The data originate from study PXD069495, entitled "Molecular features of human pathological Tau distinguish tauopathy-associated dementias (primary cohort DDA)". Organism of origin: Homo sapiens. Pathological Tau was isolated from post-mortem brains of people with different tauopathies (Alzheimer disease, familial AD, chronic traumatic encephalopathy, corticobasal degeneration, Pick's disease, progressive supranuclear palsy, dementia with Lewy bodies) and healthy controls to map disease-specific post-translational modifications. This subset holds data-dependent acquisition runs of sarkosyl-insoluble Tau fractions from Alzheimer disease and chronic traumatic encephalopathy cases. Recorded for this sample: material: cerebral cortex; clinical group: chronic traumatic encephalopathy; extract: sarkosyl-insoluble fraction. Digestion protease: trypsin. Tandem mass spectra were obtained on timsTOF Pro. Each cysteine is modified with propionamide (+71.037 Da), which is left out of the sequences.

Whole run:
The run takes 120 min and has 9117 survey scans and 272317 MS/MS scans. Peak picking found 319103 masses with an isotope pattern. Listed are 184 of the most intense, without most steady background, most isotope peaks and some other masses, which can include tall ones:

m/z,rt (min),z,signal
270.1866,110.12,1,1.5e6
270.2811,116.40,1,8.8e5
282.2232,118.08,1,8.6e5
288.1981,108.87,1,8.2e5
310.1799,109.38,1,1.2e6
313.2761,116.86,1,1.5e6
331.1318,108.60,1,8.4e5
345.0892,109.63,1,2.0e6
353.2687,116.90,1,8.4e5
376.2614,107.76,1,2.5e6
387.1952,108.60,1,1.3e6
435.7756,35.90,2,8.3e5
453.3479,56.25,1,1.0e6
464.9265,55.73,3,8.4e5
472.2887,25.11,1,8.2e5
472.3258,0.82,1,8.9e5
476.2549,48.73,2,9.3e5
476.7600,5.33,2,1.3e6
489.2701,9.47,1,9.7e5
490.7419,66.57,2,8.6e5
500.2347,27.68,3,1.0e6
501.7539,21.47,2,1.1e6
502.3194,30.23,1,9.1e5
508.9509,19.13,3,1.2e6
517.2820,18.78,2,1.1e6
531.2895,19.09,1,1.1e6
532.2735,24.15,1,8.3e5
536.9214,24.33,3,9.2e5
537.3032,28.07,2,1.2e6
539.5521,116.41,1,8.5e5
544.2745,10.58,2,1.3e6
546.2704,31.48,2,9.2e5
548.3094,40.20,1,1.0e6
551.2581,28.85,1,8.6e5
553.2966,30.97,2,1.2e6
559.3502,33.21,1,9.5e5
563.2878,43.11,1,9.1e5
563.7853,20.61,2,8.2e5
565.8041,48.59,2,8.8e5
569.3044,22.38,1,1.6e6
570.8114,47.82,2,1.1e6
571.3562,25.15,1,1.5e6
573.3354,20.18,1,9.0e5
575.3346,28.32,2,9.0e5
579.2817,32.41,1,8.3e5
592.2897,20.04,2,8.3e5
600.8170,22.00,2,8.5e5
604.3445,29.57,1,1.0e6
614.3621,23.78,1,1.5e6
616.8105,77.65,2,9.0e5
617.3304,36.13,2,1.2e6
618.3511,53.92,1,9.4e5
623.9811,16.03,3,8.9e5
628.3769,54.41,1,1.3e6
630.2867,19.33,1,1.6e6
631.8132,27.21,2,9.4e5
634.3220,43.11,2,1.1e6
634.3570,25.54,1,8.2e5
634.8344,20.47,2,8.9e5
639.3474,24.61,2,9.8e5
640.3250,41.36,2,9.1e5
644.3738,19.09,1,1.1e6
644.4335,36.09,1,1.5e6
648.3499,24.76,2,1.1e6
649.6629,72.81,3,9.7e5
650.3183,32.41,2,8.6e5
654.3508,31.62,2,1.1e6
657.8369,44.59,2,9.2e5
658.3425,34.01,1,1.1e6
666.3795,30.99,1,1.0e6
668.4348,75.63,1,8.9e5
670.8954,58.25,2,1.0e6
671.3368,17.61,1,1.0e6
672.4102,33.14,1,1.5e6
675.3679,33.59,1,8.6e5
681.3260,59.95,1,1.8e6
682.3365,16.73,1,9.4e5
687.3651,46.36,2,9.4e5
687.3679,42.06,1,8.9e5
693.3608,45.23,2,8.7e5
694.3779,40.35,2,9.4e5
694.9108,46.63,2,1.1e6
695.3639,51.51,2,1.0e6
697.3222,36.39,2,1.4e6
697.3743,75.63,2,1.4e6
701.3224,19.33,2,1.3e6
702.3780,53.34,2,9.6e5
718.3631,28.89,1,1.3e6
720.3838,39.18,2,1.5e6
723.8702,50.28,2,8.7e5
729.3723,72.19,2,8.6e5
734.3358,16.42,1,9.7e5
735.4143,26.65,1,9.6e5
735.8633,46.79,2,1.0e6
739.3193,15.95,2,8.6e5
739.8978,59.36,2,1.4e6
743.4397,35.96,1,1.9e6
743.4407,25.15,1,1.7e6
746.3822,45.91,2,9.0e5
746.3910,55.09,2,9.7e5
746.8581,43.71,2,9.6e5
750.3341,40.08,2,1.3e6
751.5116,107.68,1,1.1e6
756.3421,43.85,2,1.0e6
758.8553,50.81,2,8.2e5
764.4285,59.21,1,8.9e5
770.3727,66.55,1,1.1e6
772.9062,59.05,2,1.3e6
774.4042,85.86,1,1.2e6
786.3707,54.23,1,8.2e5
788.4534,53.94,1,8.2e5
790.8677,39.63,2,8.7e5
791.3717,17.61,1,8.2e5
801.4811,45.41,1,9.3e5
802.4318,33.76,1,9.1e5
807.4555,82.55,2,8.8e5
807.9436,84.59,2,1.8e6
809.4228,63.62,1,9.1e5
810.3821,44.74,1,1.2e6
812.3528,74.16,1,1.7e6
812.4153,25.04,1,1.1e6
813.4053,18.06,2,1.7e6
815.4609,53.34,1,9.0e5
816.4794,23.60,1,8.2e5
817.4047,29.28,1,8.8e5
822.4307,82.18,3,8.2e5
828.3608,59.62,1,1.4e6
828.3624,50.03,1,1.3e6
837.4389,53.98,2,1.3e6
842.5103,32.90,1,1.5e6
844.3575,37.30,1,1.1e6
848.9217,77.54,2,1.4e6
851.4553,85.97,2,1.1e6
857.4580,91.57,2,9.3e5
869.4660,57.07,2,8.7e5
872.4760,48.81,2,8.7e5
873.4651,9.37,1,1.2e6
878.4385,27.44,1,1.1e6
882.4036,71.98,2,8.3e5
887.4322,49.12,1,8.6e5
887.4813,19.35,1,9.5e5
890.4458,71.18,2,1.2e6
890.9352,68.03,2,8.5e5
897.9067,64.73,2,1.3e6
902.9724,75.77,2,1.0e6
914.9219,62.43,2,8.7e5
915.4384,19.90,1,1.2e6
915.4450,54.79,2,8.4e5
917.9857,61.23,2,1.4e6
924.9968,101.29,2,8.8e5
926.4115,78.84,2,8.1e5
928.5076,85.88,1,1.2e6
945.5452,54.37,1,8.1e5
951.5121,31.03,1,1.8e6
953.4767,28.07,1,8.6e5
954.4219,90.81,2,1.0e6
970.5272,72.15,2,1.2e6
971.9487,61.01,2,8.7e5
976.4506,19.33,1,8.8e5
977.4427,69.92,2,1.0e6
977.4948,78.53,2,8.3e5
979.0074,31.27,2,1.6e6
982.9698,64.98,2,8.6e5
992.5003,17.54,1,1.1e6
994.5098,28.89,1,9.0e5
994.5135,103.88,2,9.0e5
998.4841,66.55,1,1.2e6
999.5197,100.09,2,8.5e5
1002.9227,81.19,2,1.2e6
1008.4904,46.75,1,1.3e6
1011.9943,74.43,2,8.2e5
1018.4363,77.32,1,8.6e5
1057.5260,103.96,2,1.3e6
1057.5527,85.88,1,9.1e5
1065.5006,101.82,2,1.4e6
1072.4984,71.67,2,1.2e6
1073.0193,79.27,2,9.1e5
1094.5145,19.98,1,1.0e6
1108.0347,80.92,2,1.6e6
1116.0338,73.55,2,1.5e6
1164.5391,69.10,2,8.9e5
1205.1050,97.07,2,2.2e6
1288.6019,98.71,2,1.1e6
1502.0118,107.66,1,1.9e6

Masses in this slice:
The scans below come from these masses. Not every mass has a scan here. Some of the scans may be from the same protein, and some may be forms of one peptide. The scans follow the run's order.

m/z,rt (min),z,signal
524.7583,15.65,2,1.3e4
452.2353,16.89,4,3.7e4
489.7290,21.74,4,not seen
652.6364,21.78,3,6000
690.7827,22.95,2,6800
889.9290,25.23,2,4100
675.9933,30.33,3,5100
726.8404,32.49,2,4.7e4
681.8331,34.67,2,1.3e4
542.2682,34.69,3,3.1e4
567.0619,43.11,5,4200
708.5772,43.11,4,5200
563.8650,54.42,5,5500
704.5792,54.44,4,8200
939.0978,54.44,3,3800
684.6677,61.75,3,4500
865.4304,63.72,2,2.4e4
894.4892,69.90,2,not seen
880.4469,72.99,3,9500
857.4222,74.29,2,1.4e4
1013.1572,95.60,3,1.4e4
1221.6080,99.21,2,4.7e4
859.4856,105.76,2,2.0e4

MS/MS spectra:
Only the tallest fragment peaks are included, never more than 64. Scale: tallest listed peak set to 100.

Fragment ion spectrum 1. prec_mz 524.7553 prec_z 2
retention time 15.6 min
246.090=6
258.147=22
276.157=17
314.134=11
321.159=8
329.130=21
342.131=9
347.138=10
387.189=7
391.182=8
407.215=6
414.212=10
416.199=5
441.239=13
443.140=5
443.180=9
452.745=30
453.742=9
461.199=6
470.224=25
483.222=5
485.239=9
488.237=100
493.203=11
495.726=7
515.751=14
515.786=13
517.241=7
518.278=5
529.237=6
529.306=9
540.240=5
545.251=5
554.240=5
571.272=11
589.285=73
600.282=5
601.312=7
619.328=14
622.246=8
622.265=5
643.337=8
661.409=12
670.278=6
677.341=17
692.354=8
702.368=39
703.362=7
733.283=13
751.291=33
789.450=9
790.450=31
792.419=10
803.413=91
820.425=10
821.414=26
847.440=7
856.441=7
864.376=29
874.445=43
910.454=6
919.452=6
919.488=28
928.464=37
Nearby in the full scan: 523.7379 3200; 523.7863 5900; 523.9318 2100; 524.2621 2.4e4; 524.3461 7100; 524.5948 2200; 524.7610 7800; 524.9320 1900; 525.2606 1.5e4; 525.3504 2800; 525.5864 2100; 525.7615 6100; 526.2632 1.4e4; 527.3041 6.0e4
Peaks accounted for:
mz,ion
276.157,y2+ +EK
391.182,y3+ +D
488.237,y4+ +P
589.285,y5+ +T
702.368,y6+ +I
803.413,y7+ +T
874.445,y8+ +A
246.090,b2+ +CA
347.138,b3+ +T
258.147,y2-H2O+
470.224,y4-H2O+
571.272,y5-H2O+
856.441,y8-H2O+
329.130,b3-H2O+
515.751,parent-H2O++
314.134,int TPD
342.131,int PDE
443.180,int TPDE
Candidate sequences:
#1 CATITPDEK | 0.99

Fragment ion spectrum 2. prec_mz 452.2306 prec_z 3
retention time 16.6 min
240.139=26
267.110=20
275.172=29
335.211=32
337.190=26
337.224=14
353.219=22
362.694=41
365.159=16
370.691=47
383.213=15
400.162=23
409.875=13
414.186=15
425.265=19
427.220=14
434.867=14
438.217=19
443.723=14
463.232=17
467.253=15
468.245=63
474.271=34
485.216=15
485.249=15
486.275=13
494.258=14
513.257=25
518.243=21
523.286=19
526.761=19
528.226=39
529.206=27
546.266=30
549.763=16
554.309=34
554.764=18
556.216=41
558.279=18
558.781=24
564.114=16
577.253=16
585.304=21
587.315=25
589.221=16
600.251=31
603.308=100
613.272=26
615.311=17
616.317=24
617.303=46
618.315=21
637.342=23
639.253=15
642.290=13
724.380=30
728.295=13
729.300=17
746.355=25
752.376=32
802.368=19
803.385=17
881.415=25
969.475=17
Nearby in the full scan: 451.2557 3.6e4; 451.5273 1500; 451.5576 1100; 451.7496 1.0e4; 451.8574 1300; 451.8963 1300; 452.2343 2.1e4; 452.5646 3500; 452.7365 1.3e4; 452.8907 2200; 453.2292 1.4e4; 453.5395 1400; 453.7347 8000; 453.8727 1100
Peaks accounted for:
mz,ion
275.172,y2+ +QK
474.271,y4+ +AQ
603.308,y5+ +E
370.691,y6++ +H
558.279,y9++ +LDF
240.139,b2+ +(pyro)-EK
353.219,b3+ +L
468.245,b4+ +D
615.311,b5+ +F
752.376,b6+ +H
881.415,b7+ +E
585.304,y5-H2O+
549.763,y9-NH3++
335.211,b3-H2O+
724.380,a6+
400.162,int DFH
485.216,int FHEA
529.206,int DFHE
558.781,y9++ isotope
Candidate sequences:
#1 (pyro)-EKLDFHEAQQK | 0.60
#2 another sequence or form | 0.40

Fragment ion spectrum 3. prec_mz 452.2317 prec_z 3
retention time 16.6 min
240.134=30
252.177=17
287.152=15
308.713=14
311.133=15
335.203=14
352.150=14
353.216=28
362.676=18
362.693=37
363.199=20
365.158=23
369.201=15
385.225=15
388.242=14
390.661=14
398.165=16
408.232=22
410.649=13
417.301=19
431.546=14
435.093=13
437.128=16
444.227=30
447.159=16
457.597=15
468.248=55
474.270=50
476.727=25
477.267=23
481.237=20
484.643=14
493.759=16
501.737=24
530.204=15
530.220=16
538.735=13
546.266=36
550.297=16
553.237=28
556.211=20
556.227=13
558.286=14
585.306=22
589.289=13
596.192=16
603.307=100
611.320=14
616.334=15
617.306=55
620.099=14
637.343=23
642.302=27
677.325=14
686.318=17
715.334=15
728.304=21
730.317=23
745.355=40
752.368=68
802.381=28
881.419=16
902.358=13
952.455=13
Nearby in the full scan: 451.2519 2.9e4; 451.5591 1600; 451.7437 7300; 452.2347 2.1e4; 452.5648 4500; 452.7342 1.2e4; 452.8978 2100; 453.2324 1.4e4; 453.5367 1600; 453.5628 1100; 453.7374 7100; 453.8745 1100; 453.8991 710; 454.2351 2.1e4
Peaks accounted for:
mz,ion
474.270,y4+
603.307,y5+ +E
444.227,y7++ +FH
501.737,y8++ +D
558.286,y9++ +L
240.134,b2+ +(pyro)-EK
353.216,b3+ +L
468.248,b4+ +D
752.368,b6+ +FH
881.419,b7+ +E
952.455,b8+ +A
476.727,b8++
585.306,y5-H2O+
335.203,b3-H2O+
Candidate sequences:
#1 (pyro)-EKLDFHEAQQK | 0.25
#2 another sequence or form | 0.75

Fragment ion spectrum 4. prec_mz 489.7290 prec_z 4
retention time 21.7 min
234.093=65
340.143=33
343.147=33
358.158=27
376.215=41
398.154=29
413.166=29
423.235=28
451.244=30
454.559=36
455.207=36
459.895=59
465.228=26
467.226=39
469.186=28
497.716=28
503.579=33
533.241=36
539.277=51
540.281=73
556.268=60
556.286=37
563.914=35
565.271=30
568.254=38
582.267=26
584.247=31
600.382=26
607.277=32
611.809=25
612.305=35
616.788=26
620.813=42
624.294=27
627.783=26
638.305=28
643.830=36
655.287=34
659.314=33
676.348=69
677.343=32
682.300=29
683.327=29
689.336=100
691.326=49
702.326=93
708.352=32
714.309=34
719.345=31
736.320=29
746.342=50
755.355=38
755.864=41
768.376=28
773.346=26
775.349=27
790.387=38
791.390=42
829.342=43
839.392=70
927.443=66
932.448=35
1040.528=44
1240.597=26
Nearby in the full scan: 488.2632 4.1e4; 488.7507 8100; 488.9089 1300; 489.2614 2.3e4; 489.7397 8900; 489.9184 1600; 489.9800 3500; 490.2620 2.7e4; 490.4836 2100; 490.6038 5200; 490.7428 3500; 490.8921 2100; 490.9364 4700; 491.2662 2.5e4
Peaks accounted for:
mz,ion
376.215,y3+ +TQK
539.277,y4+ +Y
676.348,y5+ +H
790.387,y6+ +N
927.443,y7+ +H
1040.528,y8+ +L
556.286,y9++ +A
1240.597,y10+ +E
620.813,y10++
689.336,y11++ +H
459.895,y11+++
503.579,y12+++ +M
659.314,y5-NH3+
773.346,y6-NH3+
611.809,y10-H2O++
612.305,y10-NH3++
746.342,y12-NH3++
839.392,y14-NH3++
234.093,a2+
455.207,int SVMH
469.186,int MHEA
Candidate sequences:
#1 SCSVMHEALHNHYTQK | 0.99

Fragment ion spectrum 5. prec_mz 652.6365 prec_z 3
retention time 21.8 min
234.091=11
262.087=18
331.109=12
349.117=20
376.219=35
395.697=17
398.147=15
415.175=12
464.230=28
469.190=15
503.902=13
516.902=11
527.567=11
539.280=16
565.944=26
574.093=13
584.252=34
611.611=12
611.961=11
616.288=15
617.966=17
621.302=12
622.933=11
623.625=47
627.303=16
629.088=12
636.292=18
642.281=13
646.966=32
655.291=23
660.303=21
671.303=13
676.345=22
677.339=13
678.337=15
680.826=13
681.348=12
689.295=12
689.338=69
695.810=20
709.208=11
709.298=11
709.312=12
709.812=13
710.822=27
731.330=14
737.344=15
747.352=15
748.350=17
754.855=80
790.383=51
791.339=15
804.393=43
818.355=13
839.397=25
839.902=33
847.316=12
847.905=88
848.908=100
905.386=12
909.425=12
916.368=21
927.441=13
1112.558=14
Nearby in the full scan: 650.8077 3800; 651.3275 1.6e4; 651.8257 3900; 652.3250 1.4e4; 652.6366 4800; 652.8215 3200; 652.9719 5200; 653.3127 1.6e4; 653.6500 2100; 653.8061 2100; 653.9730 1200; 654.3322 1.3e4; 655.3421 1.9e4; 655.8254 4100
Same neutral mass as scan 4, at another charge and at about the same time. Shared peaks include scan 4's y3+, y4+, y5+, y6+, y7+ and y11++.
Peaks accounted for:
mz,ion
376.219,y3+ +TQK
539.280,y4+ +Y
676.345,y5+ +H
790.383,y6+ +N
395.697,y6++
927.441,y7+ +H
464.230,y7++
689.338,y11++
754.855,y12++ +M
804.393,y13++ +V
847.905,y14++ +S
623.625,y15+++ +C
262.087,b2+ +SC
349.117,b3+ +S
916.368,b8+
709.312,b12++
905.386,b15++ +YTQ
909.425,y7-H2O+
680.826,y11-NH3++
839.397,y14-NH3++
331.109,b3-H2O+
234.091,a2+
646.966,parent-NH3+++
398.147,int MHE
415.175,int NHY
469.190,int MHEA
709.812,b12++ isotope
839.902,y14-NH3++ isotope
Candidate sequences:
#1 SCSVMHEALHNHYTQK | 0.99

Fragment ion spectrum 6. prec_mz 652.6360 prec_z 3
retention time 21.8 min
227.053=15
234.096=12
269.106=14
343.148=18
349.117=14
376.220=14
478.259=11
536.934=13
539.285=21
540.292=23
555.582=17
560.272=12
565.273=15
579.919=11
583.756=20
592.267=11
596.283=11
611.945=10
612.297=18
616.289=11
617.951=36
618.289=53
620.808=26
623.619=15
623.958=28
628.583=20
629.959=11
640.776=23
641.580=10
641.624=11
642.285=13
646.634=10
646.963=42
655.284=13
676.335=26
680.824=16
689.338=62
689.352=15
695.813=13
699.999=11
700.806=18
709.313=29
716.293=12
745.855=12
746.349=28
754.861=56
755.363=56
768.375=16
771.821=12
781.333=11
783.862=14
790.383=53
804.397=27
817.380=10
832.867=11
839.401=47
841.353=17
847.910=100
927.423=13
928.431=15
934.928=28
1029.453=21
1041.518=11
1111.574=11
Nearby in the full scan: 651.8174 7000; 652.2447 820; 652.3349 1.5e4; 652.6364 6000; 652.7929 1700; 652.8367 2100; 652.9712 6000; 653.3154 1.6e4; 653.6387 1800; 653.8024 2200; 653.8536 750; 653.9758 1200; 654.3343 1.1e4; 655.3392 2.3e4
The same neutral mass as scan 4, at another charge and at about the same time. Shared peaks include scan 4's y3+, y4+, y5+, y6+, y10++ and y11++.
Peaks accounted for:
mz,ion
376.220,y3+ +TQK
539.285,y4+ +Y
676.335,y5+ +H
790.383,y6+ +N
1111.574,y9+ +ALH
620.808,y10++ +E
689.338,y11++ +H
754.861,y12++ +M
804.397,y13++ +V
847.910,y14++ +S
934.928,y15++ +C
623.619,y15+++
349.117,b3+ +SCS
716.293,b6+ +VMH
1029.453,b9+ +EAL
583.756,b10++ +H
640.776,b11++ +N
709.313,b12++ +H
841.353,b14++ +YT
612.297,y10-NH3++
680.824,y11-NH3++
745.855,y12-H2O++
746.349,y12-NH3++
839.401,y14-NH3++
700.806,b12-NH3++
832.867,b14-NH3++
646.634,parent-H2O+++
646.963,parent-NH3+++
269.106,int MH
623.958,y15+++ isotope
755.363,y12++ isotope
Candidate sequences:
#1 SCSVMHEALHNHYTQK | 0.99

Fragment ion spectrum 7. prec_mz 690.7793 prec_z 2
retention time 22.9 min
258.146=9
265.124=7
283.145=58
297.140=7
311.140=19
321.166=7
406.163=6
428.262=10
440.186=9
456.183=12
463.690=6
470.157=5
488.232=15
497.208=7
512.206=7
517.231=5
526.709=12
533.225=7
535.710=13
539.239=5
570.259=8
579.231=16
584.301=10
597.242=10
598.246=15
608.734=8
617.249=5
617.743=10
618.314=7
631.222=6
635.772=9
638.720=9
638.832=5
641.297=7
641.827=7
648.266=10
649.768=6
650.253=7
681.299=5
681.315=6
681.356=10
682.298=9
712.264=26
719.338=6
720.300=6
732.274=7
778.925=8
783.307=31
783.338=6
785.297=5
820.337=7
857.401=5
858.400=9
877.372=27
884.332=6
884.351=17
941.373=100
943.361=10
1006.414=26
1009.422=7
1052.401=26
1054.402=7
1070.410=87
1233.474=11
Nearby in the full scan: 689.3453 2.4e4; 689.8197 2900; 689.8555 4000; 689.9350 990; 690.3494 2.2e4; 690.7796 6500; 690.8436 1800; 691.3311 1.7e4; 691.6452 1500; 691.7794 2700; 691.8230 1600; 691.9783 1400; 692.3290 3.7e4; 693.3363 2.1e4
Peaks accounted for:
mz,ion
597.242,y4+
712.264,y5+ +D
783.307,y6+ +A
884.351,y7+ +T
941.373,y8+ +G
1070.410,y9+ +E
535.710,y9++
1233.474,y10+ +Y
617.249,y10++
311.140,b2+ +FY
440.186,b3+ +E
497.208,b4+ +G
598.246,b5+ +T
579.231,y4-H2O+
648.266,y5-CH4SO+
877.372,y8-CH4SO+
1006.414,y9-CH4SO+
1052.401,y9-H2O+
526.709,y9-H2O++
608.734,y10-NH3++
283.145,a2+
570.259,a5+
Candidate sequences:
#1 FYEGTADEM(ox)CK | 0.99

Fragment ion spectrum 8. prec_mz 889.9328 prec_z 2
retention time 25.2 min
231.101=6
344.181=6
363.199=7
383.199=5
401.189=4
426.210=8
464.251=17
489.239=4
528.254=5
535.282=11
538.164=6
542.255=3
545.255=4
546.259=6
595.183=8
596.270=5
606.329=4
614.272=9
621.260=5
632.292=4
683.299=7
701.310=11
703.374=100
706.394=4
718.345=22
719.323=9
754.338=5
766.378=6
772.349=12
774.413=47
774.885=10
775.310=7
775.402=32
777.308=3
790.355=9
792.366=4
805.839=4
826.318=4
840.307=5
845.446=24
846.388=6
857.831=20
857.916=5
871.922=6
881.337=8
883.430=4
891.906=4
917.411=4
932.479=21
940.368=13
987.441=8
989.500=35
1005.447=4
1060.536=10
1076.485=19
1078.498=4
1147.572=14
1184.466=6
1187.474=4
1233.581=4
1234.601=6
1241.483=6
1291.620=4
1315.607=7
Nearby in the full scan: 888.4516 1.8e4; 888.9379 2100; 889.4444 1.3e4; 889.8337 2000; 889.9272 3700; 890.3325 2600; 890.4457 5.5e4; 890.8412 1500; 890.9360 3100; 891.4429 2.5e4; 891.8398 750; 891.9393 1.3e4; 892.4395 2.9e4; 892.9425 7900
Peaks accounted for:
mz,ion
363.199,y3+ +TSR
464.251,y4+ +T
535.282,y5+ +A
606.329,y6+ +A
703.374,y7+ +P
774.413,y8+ +A
845.446,y9+ +A
932.479,y10+ +S
989.500,y11+ +G
1060.536,y12+ +A
1147.572,y13+ +S
1234.601,y14+ +S
1291.620,y15+ +G
718.345,y17++ +GS
774.885,y18++ +L
231.101,b2+ +TE
344.181,b3+ +L
545.255,b6+ +GSG
632.292,b7+ +S
719.323,b8+ +S
790.355,b9+ +A
1005.447,b12+ +GSA
1076.485,b13+ +A
1315.607,b16+ +PAA
766.378,y18-NH3++
614.272,b7-H2O+
701.310,b8-H2O+
772.349,b9-H2O+
987.441,b12-H2O+
Candidate sequences:
#1 TELGSGSSAGSAAPAATTSR | 0.99

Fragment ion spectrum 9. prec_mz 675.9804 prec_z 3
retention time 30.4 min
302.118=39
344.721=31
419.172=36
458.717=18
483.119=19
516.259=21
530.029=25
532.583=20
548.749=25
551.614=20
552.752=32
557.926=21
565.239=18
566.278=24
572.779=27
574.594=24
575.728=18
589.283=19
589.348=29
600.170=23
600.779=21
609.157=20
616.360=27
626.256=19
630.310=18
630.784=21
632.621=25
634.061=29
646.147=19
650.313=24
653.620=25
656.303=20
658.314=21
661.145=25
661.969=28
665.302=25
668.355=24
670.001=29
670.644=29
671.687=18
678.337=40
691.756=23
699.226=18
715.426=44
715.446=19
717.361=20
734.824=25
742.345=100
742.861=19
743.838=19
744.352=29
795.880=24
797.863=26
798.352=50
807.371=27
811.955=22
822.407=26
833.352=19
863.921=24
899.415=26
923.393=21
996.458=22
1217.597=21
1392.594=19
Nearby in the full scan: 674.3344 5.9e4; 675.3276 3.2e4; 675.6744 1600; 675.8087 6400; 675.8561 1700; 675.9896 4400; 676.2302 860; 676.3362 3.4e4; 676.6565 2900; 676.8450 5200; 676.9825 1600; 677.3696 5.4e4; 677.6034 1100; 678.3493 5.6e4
Peaks accounted for:
mz,ion
565.239,y4+
678.337,y5+ +I
458.717,y7++ +TH
552.752,y9++ +TS
742.345,y12++ +HQN
302.118,b2+ +DW
795.880,b13++
419.172,y3-NH3+
798.352,y6-NH3+
899.415,y7-NH3+
600.779,y10-H2O++
665.302,y11-NH3++
797.863,y13-NH3++
Candidate sequences:
#1 DWIQHQNTSTHIESCR | 0.90

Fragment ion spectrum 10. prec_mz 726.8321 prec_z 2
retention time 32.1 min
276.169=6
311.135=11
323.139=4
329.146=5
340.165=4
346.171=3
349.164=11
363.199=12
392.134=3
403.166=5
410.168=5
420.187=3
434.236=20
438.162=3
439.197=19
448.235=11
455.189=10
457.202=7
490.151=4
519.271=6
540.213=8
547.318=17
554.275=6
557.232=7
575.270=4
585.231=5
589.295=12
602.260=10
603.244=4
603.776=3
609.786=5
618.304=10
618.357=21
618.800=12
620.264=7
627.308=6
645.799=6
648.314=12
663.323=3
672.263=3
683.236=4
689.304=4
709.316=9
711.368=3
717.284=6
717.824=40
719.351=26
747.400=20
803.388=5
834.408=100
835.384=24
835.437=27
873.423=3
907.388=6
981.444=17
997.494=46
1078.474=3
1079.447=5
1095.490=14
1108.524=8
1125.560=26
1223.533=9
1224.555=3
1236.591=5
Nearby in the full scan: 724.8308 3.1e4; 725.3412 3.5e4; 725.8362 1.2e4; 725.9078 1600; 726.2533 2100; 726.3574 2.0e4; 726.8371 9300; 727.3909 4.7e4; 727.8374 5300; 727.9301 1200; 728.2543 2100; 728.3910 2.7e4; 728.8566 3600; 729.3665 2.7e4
Peaks accounted for:
mz,ion
349.164,y2+ +CR
448.235,y3+ +V
519.271,y4+ +A
648.314,y5+ +E
719.351,y6+ +A
981.444,y8+ +FD
1095.490,y9+ +N
340.165,b3-H2O+
455.189,b4-NH3+
602.260,b5-NH3+
717.284,b6-NH3+
717.824,parent-H2O++
Candidate sequences:
#1 QTQNFDAEAVCR | 0.99
Likely co-fragmented peptide: EAQQYSEALASTR (2+, m/z 727.35): y2+ 276.169, b3+ 329.146, y3+ 363.199, y4+ 434.236, b4+ 457.202, y5+ 547.318, y6+ 618.357, b5+ 620.264, y7+ 747.400, y9+ 997.494, y10+ 1125.560

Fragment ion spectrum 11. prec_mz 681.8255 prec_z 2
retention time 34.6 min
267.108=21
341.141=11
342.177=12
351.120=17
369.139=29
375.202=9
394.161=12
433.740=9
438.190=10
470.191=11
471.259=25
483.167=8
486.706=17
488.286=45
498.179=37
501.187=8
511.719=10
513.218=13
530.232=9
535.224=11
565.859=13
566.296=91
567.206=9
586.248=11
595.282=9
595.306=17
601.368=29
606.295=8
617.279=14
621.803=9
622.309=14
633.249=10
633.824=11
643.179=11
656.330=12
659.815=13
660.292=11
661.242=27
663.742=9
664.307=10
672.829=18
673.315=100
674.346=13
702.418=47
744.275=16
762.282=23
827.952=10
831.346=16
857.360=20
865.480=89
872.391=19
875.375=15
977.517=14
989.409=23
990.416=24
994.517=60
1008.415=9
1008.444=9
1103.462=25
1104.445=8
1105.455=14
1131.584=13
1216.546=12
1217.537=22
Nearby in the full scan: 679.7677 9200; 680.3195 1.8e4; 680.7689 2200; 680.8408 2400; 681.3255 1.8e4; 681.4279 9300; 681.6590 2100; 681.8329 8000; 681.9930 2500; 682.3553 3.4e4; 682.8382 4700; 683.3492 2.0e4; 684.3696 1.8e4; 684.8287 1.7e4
Peaks accounted for:
mz,ion
488.286,y4+
601.368,y5+ +I
702.418,y6+ +T
865.480,y7+ +Y
994.517,y8+ +E
1131.584,y9+ +H
566.296,y9++
369.139,b3+ +CGH
498.179,b4+ +E
661.242,b5+ +Y
875.375,b7+ +TI
438.190,b7++
1103.462,b9+ +NN
1216.546,b10+ +L
471.259,y4-NH3+
744.275,b6-H2O+
857.360,b7-H2O+
341.141,a3+
633.249,a5+
672.829,parent-H2O++
673.315,parent-NH3++
267.108,int HE
342.177,int INN
394.161,int EYT
Candidate sequences:
#1 CGHEYTINNLK | 0.99

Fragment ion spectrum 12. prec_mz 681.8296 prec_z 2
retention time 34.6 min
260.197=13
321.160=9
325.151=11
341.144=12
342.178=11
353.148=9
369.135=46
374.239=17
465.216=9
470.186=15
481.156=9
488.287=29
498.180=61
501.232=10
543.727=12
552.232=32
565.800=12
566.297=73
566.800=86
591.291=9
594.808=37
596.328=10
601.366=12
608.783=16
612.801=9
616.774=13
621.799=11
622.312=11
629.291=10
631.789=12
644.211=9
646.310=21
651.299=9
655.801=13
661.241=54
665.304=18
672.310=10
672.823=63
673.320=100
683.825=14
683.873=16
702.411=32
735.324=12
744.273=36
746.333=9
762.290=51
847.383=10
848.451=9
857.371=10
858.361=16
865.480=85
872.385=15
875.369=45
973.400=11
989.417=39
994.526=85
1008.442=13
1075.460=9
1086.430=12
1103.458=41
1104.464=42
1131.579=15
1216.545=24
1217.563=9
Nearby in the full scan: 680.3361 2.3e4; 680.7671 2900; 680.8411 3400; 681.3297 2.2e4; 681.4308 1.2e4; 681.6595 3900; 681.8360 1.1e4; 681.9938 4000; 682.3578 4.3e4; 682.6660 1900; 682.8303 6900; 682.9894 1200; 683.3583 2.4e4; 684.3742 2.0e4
Same precursor as scan 11 and at about the same time. Recurring here: scan 11's b10+, y4+, y5+, y6+, y7+, y8+, y9+ and y9++.
Peaks accounted for:
mz,ion
260.197,y2+ +LK
374.239,y3+ +N
488.287,y4+ +N
601.366,y5+ +I
702.411,y6+ +T
865.480,y7+ +Y
994.526,y8+ +E
1131.579,y9+ +H
566.297,y9++
594.808,y10++ +G
369.135,b3+ +CGH
498.180,b4+ +E
661.241,b5+ +Y
762.290,b6+ +T
875.369,b7+ +I
989.417,b8+ +N
1103.458,b9+ +N
552.232,b9++
1216.545,b10+ +L
608.783,b10++
848.451,y7-NH3+
744.273,b6-H2O+
857.371,b7-H2O+
1086.430,b9-NH3+
543.727,b9-NH3++
341.144,a3+
470.186,a4+
847.383,a7+
1075.460,a9+
672.823,parent-H2O++
673.320,parent-NH3++
342.178,int INN
566.800,y9++ isotope
1104.464,b9+ isotope
Candidate sequences:
#1 CGHEYTINNLK | 0.99

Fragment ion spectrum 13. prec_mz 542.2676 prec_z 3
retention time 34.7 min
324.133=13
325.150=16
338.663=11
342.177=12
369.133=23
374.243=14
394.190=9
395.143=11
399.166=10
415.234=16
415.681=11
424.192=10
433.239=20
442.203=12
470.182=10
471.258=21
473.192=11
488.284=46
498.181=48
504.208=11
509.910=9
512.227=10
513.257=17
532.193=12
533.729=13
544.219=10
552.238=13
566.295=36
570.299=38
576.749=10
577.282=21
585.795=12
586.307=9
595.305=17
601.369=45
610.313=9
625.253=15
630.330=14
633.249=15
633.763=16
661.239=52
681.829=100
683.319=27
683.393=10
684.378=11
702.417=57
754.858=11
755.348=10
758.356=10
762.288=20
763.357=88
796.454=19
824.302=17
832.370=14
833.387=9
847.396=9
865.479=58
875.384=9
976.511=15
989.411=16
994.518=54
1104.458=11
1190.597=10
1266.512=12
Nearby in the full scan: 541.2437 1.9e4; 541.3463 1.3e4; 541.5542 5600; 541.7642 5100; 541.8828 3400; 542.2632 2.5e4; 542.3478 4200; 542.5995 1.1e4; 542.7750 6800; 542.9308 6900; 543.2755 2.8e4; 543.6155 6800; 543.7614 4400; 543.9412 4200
Compared with scan 12, the neutral mass is about 262.14 Da heavier. Recurring here: scan 12's y3+, y4+, y5+, y6+, y7+, y8+ and y9++.
Peaks accounted for:
mz,ion
374.243,y3+ +NLK
488.284,y4+ +N
601.369,y5+ +I
702.417,y6+ +T
865.479,y7+ +Y
433.239,y7++
994.518,y8+ +E
566.295,y9++ +H
681.829,y11++ +CG
763.357,y12++ +Y
471.258,y4-NH3+
976.511,y8-H2O+
585.795,y10-H2O++
324.133,int GHE
342.177,int INN
369.133,int CGH
498.181,int CGHE
Candidate sequences:
#1 VYCGHEYTINNLK | 0.99

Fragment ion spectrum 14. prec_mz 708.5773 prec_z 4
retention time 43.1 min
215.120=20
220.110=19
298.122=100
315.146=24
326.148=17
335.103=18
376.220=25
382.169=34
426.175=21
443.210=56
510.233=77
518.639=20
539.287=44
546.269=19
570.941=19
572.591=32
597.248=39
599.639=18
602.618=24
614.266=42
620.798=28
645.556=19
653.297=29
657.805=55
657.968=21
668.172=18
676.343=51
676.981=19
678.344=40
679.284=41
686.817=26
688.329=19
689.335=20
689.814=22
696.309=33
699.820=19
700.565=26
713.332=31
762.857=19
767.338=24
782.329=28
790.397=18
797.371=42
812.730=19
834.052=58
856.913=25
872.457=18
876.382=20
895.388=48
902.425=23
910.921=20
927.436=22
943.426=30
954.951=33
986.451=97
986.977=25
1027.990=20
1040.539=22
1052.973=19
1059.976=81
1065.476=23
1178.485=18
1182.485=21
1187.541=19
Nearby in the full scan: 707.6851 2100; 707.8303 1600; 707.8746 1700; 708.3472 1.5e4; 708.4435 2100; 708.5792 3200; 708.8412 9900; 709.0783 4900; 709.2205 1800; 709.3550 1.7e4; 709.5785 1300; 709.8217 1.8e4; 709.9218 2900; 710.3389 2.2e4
Compared with scan 5, this peptide measures about 875.39 Da heavier. Recurring here: that scan's y3+, y4+, y5+, y6+, y7+ and y11++.
Peaks accounted for:
mz,ion
376.220,y3+ +TQK
539.287,y4+ +Y
676.343,y5+ +H
790.397,y6+ +N
927.436,y7+ +H
1040.539,y8+ +L
620.798,y10++ +EA
689.335,y11++ +H
762.857,y12++ +M(ox)
570.941,y14+++ +SV
986.451,y16++ +SC
657.968,y16+++
1059.976,y17++ +F
315.146,b2+ +WQ
443.210,b3+ +Q
614.266,b5+ +GN
713.332,b6+ +V
298.122,b2-NH3+
426.175,b3-NH3+
597.248,b5-NH3+
696.309,b6-NH3+
Candidate sequences:
#1 WQQGNVFSCSVM(ox)HEALHNHYTQK | 0.99

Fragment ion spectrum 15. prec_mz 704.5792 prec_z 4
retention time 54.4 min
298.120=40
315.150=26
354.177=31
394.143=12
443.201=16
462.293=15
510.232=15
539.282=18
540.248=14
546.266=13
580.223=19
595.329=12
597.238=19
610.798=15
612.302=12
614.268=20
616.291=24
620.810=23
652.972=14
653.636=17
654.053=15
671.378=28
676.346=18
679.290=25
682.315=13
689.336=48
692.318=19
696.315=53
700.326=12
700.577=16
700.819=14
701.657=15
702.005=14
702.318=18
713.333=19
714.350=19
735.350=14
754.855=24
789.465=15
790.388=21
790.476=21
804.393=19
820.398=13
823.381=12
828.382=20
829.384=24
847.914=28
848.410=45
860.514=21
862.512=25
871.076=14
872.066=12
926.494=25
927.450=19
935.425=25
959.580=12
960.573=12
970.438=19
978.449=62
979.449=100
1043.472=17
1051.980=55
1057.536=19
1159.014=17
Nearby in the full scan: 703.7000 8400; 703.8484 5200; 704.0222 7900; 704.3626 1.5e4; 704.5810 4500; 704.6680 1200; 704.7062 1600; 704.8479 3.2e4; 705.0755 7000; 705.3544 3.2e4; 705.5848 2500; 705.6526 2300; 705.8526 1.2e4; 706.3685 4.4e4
Relative to scan 14, this peptide measures about 15.99 Da lighter. Recurring here: scan 14's b5+, b6+, y4+, y5+, y6+, y7+, y10++ and y11++. Shifted by that mass, divided by the ion's charge: that scan's y12++ to 754.855, y16++ to 978.449, y17++ to 1051.980.
Peaks accounted for:
mz,ion
539.282,y4+
676.346,y5+ +H
790.388,y6+ +N
927.450,y7+ +H
620.810,y10++ +EAL
689.336,y11++ +H
754.855,y12++ +M
804.393,y13++ +V
847.914,y14++ +S
978.449,y16++ +SC
1051.980,y17++ +F
701.657,y17+++
315.150,b2+ +WQ
443.201,b3+ +Q
614.268,b5+ +GN
713.333,b6+ +V
612.302,y10-NH3++
1043.472,y17-NH3++
298.120,b2-NH3+
597.238,b5-NH3+
696.315,b6-NH3+
700.326,parent-NH3++++
700.577,parent-NH3++++ isotope
848.410,y14++ isotope
Candidate sequences:
#1 WQQGNVFSCSVMHEALHNHYTQK | 0.99

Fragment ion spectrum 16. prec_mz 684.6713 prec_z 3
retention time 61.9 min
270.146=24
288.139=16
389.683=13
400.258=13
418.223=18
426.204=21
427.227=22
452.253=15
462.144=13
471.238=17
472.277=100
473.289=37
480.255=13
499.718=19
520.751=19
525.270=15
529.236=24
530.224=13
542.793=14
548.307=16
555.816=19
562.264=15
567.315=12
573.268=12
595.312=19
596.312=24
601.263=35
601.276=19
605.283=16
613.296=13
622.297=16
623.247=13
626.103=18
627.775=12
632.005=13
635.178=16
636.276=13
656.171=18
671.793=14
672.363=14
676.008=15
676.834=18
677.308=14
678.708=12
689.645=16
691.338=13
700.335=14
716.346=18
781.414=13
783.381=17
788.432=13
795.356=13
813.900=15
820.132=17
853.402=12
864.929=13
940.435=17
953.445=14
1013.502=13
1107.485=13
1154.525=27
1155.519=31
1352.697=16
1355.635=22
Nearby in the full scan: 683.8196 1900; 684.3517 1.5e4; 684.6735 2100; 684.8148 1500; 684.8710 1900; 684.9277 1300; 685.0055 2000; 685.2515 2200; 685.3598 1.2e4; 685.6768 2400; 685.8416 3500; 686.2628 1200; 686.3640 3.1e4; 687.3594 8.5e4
Peaks accounted for:
mz,ion
472.277,y4+
716.346,y6+ +ED
853.402,y7+ +H
940.435,y8+ +S
1154.525,y10+ +DV
676.834,y12++ +VV
427.227,b4+
601.263,b5+ +C
700.335,b6+ +V
1013.502,b9+ +VVD
953.445,b17++
573.268,a5+
1155.519,y10+ isotope
Candidate sequences:
#1 PEVTCVVVDVSHEDPEVK | 0.99

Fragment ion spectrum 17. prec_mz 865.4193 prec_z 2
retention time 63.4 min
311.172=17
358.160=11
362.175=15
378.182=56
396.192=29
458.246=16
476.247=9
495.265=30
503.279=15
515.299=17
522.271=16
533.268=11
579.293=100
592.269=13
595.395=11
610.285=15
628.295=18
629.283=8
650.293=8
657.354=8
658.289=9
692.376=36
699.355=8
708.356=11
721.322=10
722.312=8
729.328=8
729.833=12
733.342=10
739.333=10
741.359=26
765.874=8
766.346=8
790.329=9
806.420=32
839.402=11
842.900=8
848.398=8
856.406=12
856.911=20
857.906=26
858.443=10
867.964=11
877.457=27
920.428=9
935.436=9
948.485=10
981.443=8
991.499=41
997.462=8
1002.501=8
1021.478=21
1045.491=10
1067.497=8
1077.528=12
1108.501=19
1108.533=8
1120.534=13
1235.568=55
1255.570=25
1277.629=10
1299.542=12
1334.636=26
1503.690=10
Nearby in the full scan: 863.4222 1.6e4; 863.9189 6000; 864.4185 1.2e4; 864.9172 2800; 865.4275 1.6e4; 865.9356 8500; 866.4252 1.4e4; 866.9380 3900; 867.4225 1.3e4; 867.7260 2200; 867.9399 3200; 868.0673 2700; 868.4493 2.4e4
Peaks accounted for:
mz,ion
522.271,y4+
579.293,y5+ +G
692.376,y6+ +L
806.420,y7+ +N
877.457,y8+ +A
991.499,y9+ +N
1120.534,y10+ +E
1235.568,y11+ +D
1334.636,y12+ +V
741.359,y13++ +F
396.192,b3+ +FTF
495.265,b4+ +V
610.285,b5+ +D
739.333,b6+ +E
378.182,b3-H2O+
721.322,b6-H2O+
856.406,parent-H2O++
856.911,parent-H2O++ isotope
Candidate sequences:
#1 FTFVDENANLGTVM(ox)R | 0.99
Likely co-fragmented peptide: NITFFSTNCVEGTAR (2+, m/z 865.91): b4+ 476.247, y5+ 533.268, y8+ 920.428, y9+ 1021.478, y10+ 1108.501, y11+ 1255.570, y13+ 1503.690

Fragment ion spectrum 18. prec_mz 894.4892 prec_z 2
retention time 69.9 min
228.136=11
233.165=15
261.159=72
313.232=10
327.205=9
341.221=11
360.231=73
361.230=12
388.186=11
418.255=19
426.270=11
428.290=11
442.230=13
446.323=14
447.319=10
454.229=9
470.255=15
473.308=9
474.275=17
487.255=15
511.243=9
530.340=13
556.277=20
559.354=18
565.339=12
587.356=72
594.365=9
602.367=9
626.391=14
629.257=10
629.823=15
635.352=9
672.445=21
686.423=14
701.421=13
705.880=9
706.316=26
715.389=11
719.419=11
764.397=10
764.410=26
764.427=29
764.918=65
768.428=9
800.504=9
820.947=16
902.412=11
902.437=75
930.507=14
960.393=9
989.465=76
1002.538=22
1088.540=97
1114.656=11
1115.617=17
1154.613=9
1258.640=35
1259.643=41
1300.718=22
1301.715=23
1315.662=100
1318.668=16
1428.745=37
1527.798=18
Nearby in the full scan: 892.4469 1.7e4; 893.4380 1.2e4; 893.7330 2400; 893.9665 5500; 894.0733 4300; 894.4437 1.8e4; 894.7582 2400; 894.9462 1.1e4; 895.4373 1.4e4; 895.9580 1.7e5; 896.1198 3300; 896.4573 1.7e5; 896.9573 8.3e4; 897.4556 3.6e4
Peaks accounted for:
mz,ion
454.229,y4+
706.316,y6+ +HD
902.437,y8+ +PV
989.465,y9+ +S
1088.540,y10+ +V
1258.640,y12+ +GI
629.823,y12++
1315.662,y13+ +G
1428.745,y14+ +I
1527.798,y15+ +V
764.410,y15++
820.947,y16++ +I
261.159,b2+ +FI
360.231,b3+ +V
473.308,b4+ +I
530.340,b5+ +G
587.356,b6+ +G
705.880,y14-H2O++
233.165,a2+
228.136,int IGG
341.221,int IGGI
1259.643,y12+ isotope
Candidate sequences:
#1 FIVIGGIVSPVHDSYGK | 0.99

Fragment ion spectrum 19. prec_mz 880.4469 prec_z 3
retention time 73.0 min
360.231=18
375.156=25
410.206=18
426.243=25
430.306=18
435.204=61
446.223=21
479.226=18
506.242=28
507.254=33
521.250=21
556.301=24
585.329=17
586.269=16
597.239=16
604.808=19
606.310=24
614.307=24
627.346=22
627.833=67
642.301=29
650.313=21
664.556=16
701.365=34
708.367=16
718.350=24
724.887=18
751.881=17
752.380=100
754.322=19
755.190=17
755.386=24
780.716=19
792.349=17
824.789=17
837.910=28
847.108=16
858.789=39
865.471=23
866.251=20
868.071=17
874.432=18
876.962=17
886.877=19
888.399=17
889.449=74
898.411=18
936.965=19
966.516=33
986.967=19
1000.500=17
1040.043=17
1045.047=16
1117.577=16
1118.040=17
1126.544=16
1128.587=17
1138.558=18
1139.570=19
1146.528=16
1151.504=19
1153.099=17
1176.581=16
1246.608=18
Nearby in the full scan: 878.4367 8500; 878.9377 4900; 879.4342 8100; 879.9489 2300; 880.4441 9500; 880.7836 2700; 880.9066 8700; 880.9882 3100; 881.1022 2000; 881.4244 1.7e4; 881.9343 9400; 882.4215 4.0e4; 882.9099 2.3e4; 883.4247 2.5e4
Peaks accounted for:
mz,ion
435.204,y4+
506.242,y5+ +A
752.380,y7+ +FV
865.471,y8+ +L
966.516,y9+ +T
1138.558,y11+ +GD
1246.608,y25++
889.449,b9+
874.432,parent-H2O+++
360.231,int LFV
1139.570,y11+ isotope
Candidate sequences:
#1 FVSKPGGSEPPAVFTGDTLFVAGCGK | 0.90

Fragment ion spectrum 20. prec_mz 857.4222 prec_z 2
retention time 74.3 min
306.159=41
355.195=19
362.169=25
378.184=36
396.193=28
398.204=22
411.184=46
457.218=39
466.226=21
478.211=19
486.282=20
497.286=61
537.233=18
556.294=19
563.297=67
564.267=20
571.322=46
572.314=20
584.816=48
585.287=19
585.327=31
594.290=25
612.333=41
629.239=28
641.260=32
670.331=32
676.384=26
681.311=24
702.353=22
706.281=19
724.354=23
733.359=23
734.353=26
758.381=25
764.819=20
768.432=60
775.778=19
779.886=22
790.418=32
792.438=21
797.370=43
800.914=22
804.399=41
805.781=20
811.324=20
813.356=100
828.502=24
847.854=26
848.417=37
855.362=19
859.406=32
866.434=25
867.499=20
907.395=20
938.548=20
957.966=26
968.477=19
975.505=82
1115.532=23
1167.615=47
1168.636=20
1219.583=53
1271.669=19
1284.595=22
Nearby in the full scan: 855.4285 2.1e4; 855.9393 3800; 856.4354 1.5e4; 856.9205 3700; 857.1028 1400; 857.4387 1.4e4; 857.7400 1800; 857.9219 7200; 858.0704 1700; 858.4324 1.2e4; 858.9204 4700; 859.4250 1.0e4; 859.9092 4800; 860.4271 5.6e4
Against scan 17, this peptide measures about 15.99 Da lighter. Shared peaks include that scan's b3+. Moved by the same mass: scan 17's y5+ to 563.297, y6+ to 676.384, y7+ to 790.418, y9+ to 975.505, y11+ to 1219.583.
Peaks accounted for:
mz,ion
306.159,y2+ +MR
563.297,y5+ +GTV
676.384,y6+ +L
790.418,y7+ +N
975.505,y9+ +NA
1219.583,y11+ +DE
733.359,y13++ +FV
396.193,b3+ +FTF
724.354,y13-H2O++
378.184,b3-H2O+
848.417,parent-H2O++
362.169,int FVD
Candidate sequences:
#1 FTFVDENANLGTVMR | 0.99

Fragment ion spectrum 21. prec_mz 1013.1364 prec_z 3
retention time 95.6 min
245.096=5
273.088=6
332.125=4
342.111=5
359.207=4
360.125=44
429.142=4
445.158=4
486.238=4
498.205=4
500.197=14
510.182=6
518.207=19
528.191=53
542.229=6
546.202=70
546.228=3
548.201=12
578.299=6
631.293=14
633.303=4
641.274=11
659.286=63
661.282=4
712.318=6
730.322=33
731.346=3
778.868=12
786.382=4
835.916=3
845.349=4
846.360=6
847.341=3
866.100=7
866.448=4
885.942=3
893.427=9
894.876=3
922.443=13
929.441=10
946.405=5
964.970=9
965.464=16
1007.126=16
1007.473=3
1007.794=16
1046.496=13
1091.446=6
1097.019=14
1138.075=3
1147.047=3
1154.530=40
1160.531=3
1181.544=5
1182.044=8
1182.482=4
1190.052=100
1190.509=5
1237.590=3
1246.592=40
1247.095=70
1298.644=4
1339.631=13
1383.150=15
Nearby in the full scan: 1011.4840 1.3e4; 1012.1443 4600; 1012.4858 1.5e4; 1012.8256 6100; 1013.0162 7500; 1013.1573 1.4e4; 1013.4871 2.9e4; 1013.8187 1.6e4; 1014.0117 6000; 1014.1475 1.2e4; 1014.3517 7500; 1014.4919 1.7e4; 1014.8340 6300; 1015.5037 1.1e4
Peaks accounted for: -
Candidate sequences: none found

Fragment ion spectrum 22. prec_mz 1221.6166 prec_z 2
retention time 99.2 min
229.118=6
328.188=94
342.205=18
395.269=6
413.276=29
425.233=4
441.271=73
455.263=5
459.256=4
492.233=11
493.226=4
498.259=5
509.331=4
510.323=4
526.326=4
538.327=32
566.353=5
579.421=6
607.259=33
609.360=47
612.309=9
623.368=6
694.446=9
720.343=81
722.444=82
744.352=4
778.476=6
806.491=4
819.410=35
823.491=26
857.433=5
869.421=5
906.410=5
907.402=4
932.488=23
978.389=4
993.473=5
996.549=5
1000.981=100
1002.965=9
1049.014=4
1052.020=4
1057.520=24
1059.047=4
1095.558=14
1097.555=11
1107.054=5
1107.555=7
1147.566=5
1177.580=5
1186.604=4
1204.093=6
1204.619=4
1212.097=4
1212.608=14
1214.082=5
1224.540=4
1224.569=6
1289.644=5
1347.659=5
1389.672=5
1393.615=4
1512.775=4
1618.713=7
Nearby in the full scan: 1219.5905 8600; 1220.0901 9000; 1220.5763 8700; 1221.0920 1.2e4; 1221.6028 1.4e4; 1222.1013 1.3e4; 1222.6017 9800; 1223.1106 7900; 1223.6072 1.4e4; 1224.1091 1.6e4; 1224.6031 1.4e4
Peaks accounted for:
mz,ion
492.233,y4+
607.259,y5+ +D
720.343,y6+ +I
819.410,y7+ +V
932.488,y8+ +L
1095.558,y9+ +Y
1389.672,y11+ +YM
1618.713,y13+ +DN
1000.981,y17++
1057.520,y18++ +L
1107.054,y19++ +V
229.118,b2+ +VE
328.188,b3+ +V
441.271,b4+ +L
538.327,b5+ +P
609.360,b6+ +A
722.444,b7+ +L
823.491,b8+ +T
1049.014,y18-NH3++
413.276,a4+
694.446,a7+
1212.097,parent-H2O++
1212.608,parent-NH3++
342.205,int EVL
395.269,int LPAL
498.259,int PALTD
1107.555,y19++ isotope
Candidate sequences:
#1 VEVLPALTDNYMYLVIDDETK with an M+1 precursor | 0.90

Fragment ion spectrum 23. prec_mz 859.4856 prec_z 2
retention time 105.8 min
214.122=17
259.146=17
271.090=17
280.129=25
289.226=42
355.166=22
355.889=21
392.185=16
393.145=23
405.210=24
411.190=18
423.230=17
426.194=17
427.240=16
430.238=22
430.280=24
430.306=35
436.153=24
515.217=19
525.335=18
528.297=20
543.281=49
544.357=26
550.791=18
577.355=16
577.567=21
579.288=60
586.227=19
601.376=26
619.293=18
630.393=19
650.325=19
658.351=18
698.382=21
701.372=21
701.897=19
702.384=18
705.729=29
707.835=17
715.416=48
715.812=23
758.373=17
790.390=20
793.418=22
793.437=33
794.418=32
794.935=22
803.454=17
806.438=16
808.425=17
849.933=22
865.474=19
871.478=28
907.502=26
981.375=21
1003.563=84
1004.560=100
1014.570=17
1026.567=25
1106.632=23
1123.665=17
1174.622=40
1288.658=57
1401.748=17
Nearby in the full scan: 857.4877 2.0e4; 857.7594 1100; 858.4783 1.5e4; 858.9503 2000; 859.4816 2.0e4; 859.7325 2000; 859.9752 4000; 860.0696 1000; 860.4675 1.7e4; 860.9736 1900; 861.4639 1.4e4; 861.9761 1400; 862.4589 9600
Peaks accounted for: -
Candidate sequences: unknown

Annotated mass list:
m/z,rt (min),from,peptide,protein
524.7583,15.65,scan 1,CATITPDEK,IDH1
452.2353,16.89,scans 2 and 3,(pyro)-EKLDFHEAQQK (uncertain),"ZNF638, if the peptide is right"
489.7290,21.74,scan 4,SCSVMHEALHNHYTQK,Immunoglobulin gamma-1 heavy chain (P0DOX5) (or a close relative)
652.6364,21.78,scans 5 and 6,SCSVMHEALHNHYTQK,Immunoglobulin gamma-1 heavy chain (P0DOX5) (or a close relative)
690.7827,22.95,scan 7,FYEGTADEM(ox)CK,HAGH
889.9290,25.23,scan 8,TELGSGSSAGSAAPAATTSR,PDE8B
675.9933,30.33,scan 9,DWIQHQNTSTHIESCR,ZNF638
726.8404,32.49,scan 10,QTQNFDAEAVCR,PDE8B
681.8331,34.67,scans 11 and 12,CGHEYTINNLK,HAGH
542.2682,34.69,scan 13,VYCGHEYTINNLK,HAGH
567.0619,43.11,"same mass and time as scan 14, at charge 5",WQQGNVFSCSVM(ox)HEALHNHYTQK,Immunoglobulin gamma-1 heavy chain (P0DOX5) (or a close relative)
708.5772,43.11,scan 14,WQQGNVFSCSVM(ox)HEALHNHYTQK,Immunoglobulin gamma-1 heavy chain (P0DOX5) (or a close relative)
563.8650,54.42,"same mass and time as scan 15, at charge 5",WQQGNVFSCSVMHEALHNHYTQK,Immunoglobulin gamma-1 heavy chain (P0DOX5) (or a close relative)
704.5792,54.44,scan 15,WQQGNVFSCSVMHEALHNHYTQK,Immunoglobulin gamma-1 heavy chain (P0DOX5) (or a close relative)
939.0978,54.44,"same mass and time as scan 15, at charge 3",WQQGNVFSCSVMHEALHNHYTQK,Immunoglobulin gamma-1 heavy chain (P0DOX5) (or a close relative)
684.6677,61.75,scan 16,PEVTCVVVDVSHEDPEVK,Immunoglobulin gamma-1 heavy chain (P0DOX5) (or a close relative)
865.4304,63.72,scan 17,FTFVDENANLGTVM(ox)R,NMNAT2
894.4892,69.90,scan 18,FIVIGGIVSPVHDSYGK,NMNAT2
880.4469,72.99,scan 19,FVSKPGGSEPPAVFTGDTLFVAGCGK,HAGH
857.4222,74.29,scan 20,FTFVDENANLGTVMR,NMNAT2
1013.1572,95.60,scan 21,no label,-
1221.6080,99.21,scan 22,VEVLPALTDNYMYLVIDDETK with an M+1 precursor,HAGH
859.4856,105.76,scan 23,no label,-

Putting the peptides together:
- Scans 4, 5, 6, 14, 15 and 16: 3 peptides of Immunoglobulin gamma-1 heavy chain (P0DOX5). These scans cover residues 259-276 and 419-441 of its 449 residues. Each could also come from a close relative.
- Scans 7, 11, 12, 13, 19 and 22: 5 peptides of Hydroxyacylglutathione hydrolase, mitochondrial (HAGH, Q16775). These scans cover residues 51-71, 166-202 and 217-229 of its 308 residues.
- Scans 8 and 10: 2 peptides of High affinity cAMP-specific and IBMX-insensitive 3',5'-cyclic phosphodiesterase 8B (PDE8B, O95263). These scans cover residues 72-91 and 186-197 of its 885 residues.
- Scans 17, 18 and 20: 2 peptides of Nicotinamide/nicotinic acid mononucleotide adenylyltransferase 2 (NMNAT2, Q9BZQ4). These scans cover residues 41-57 and 173-187 of its 307 residues.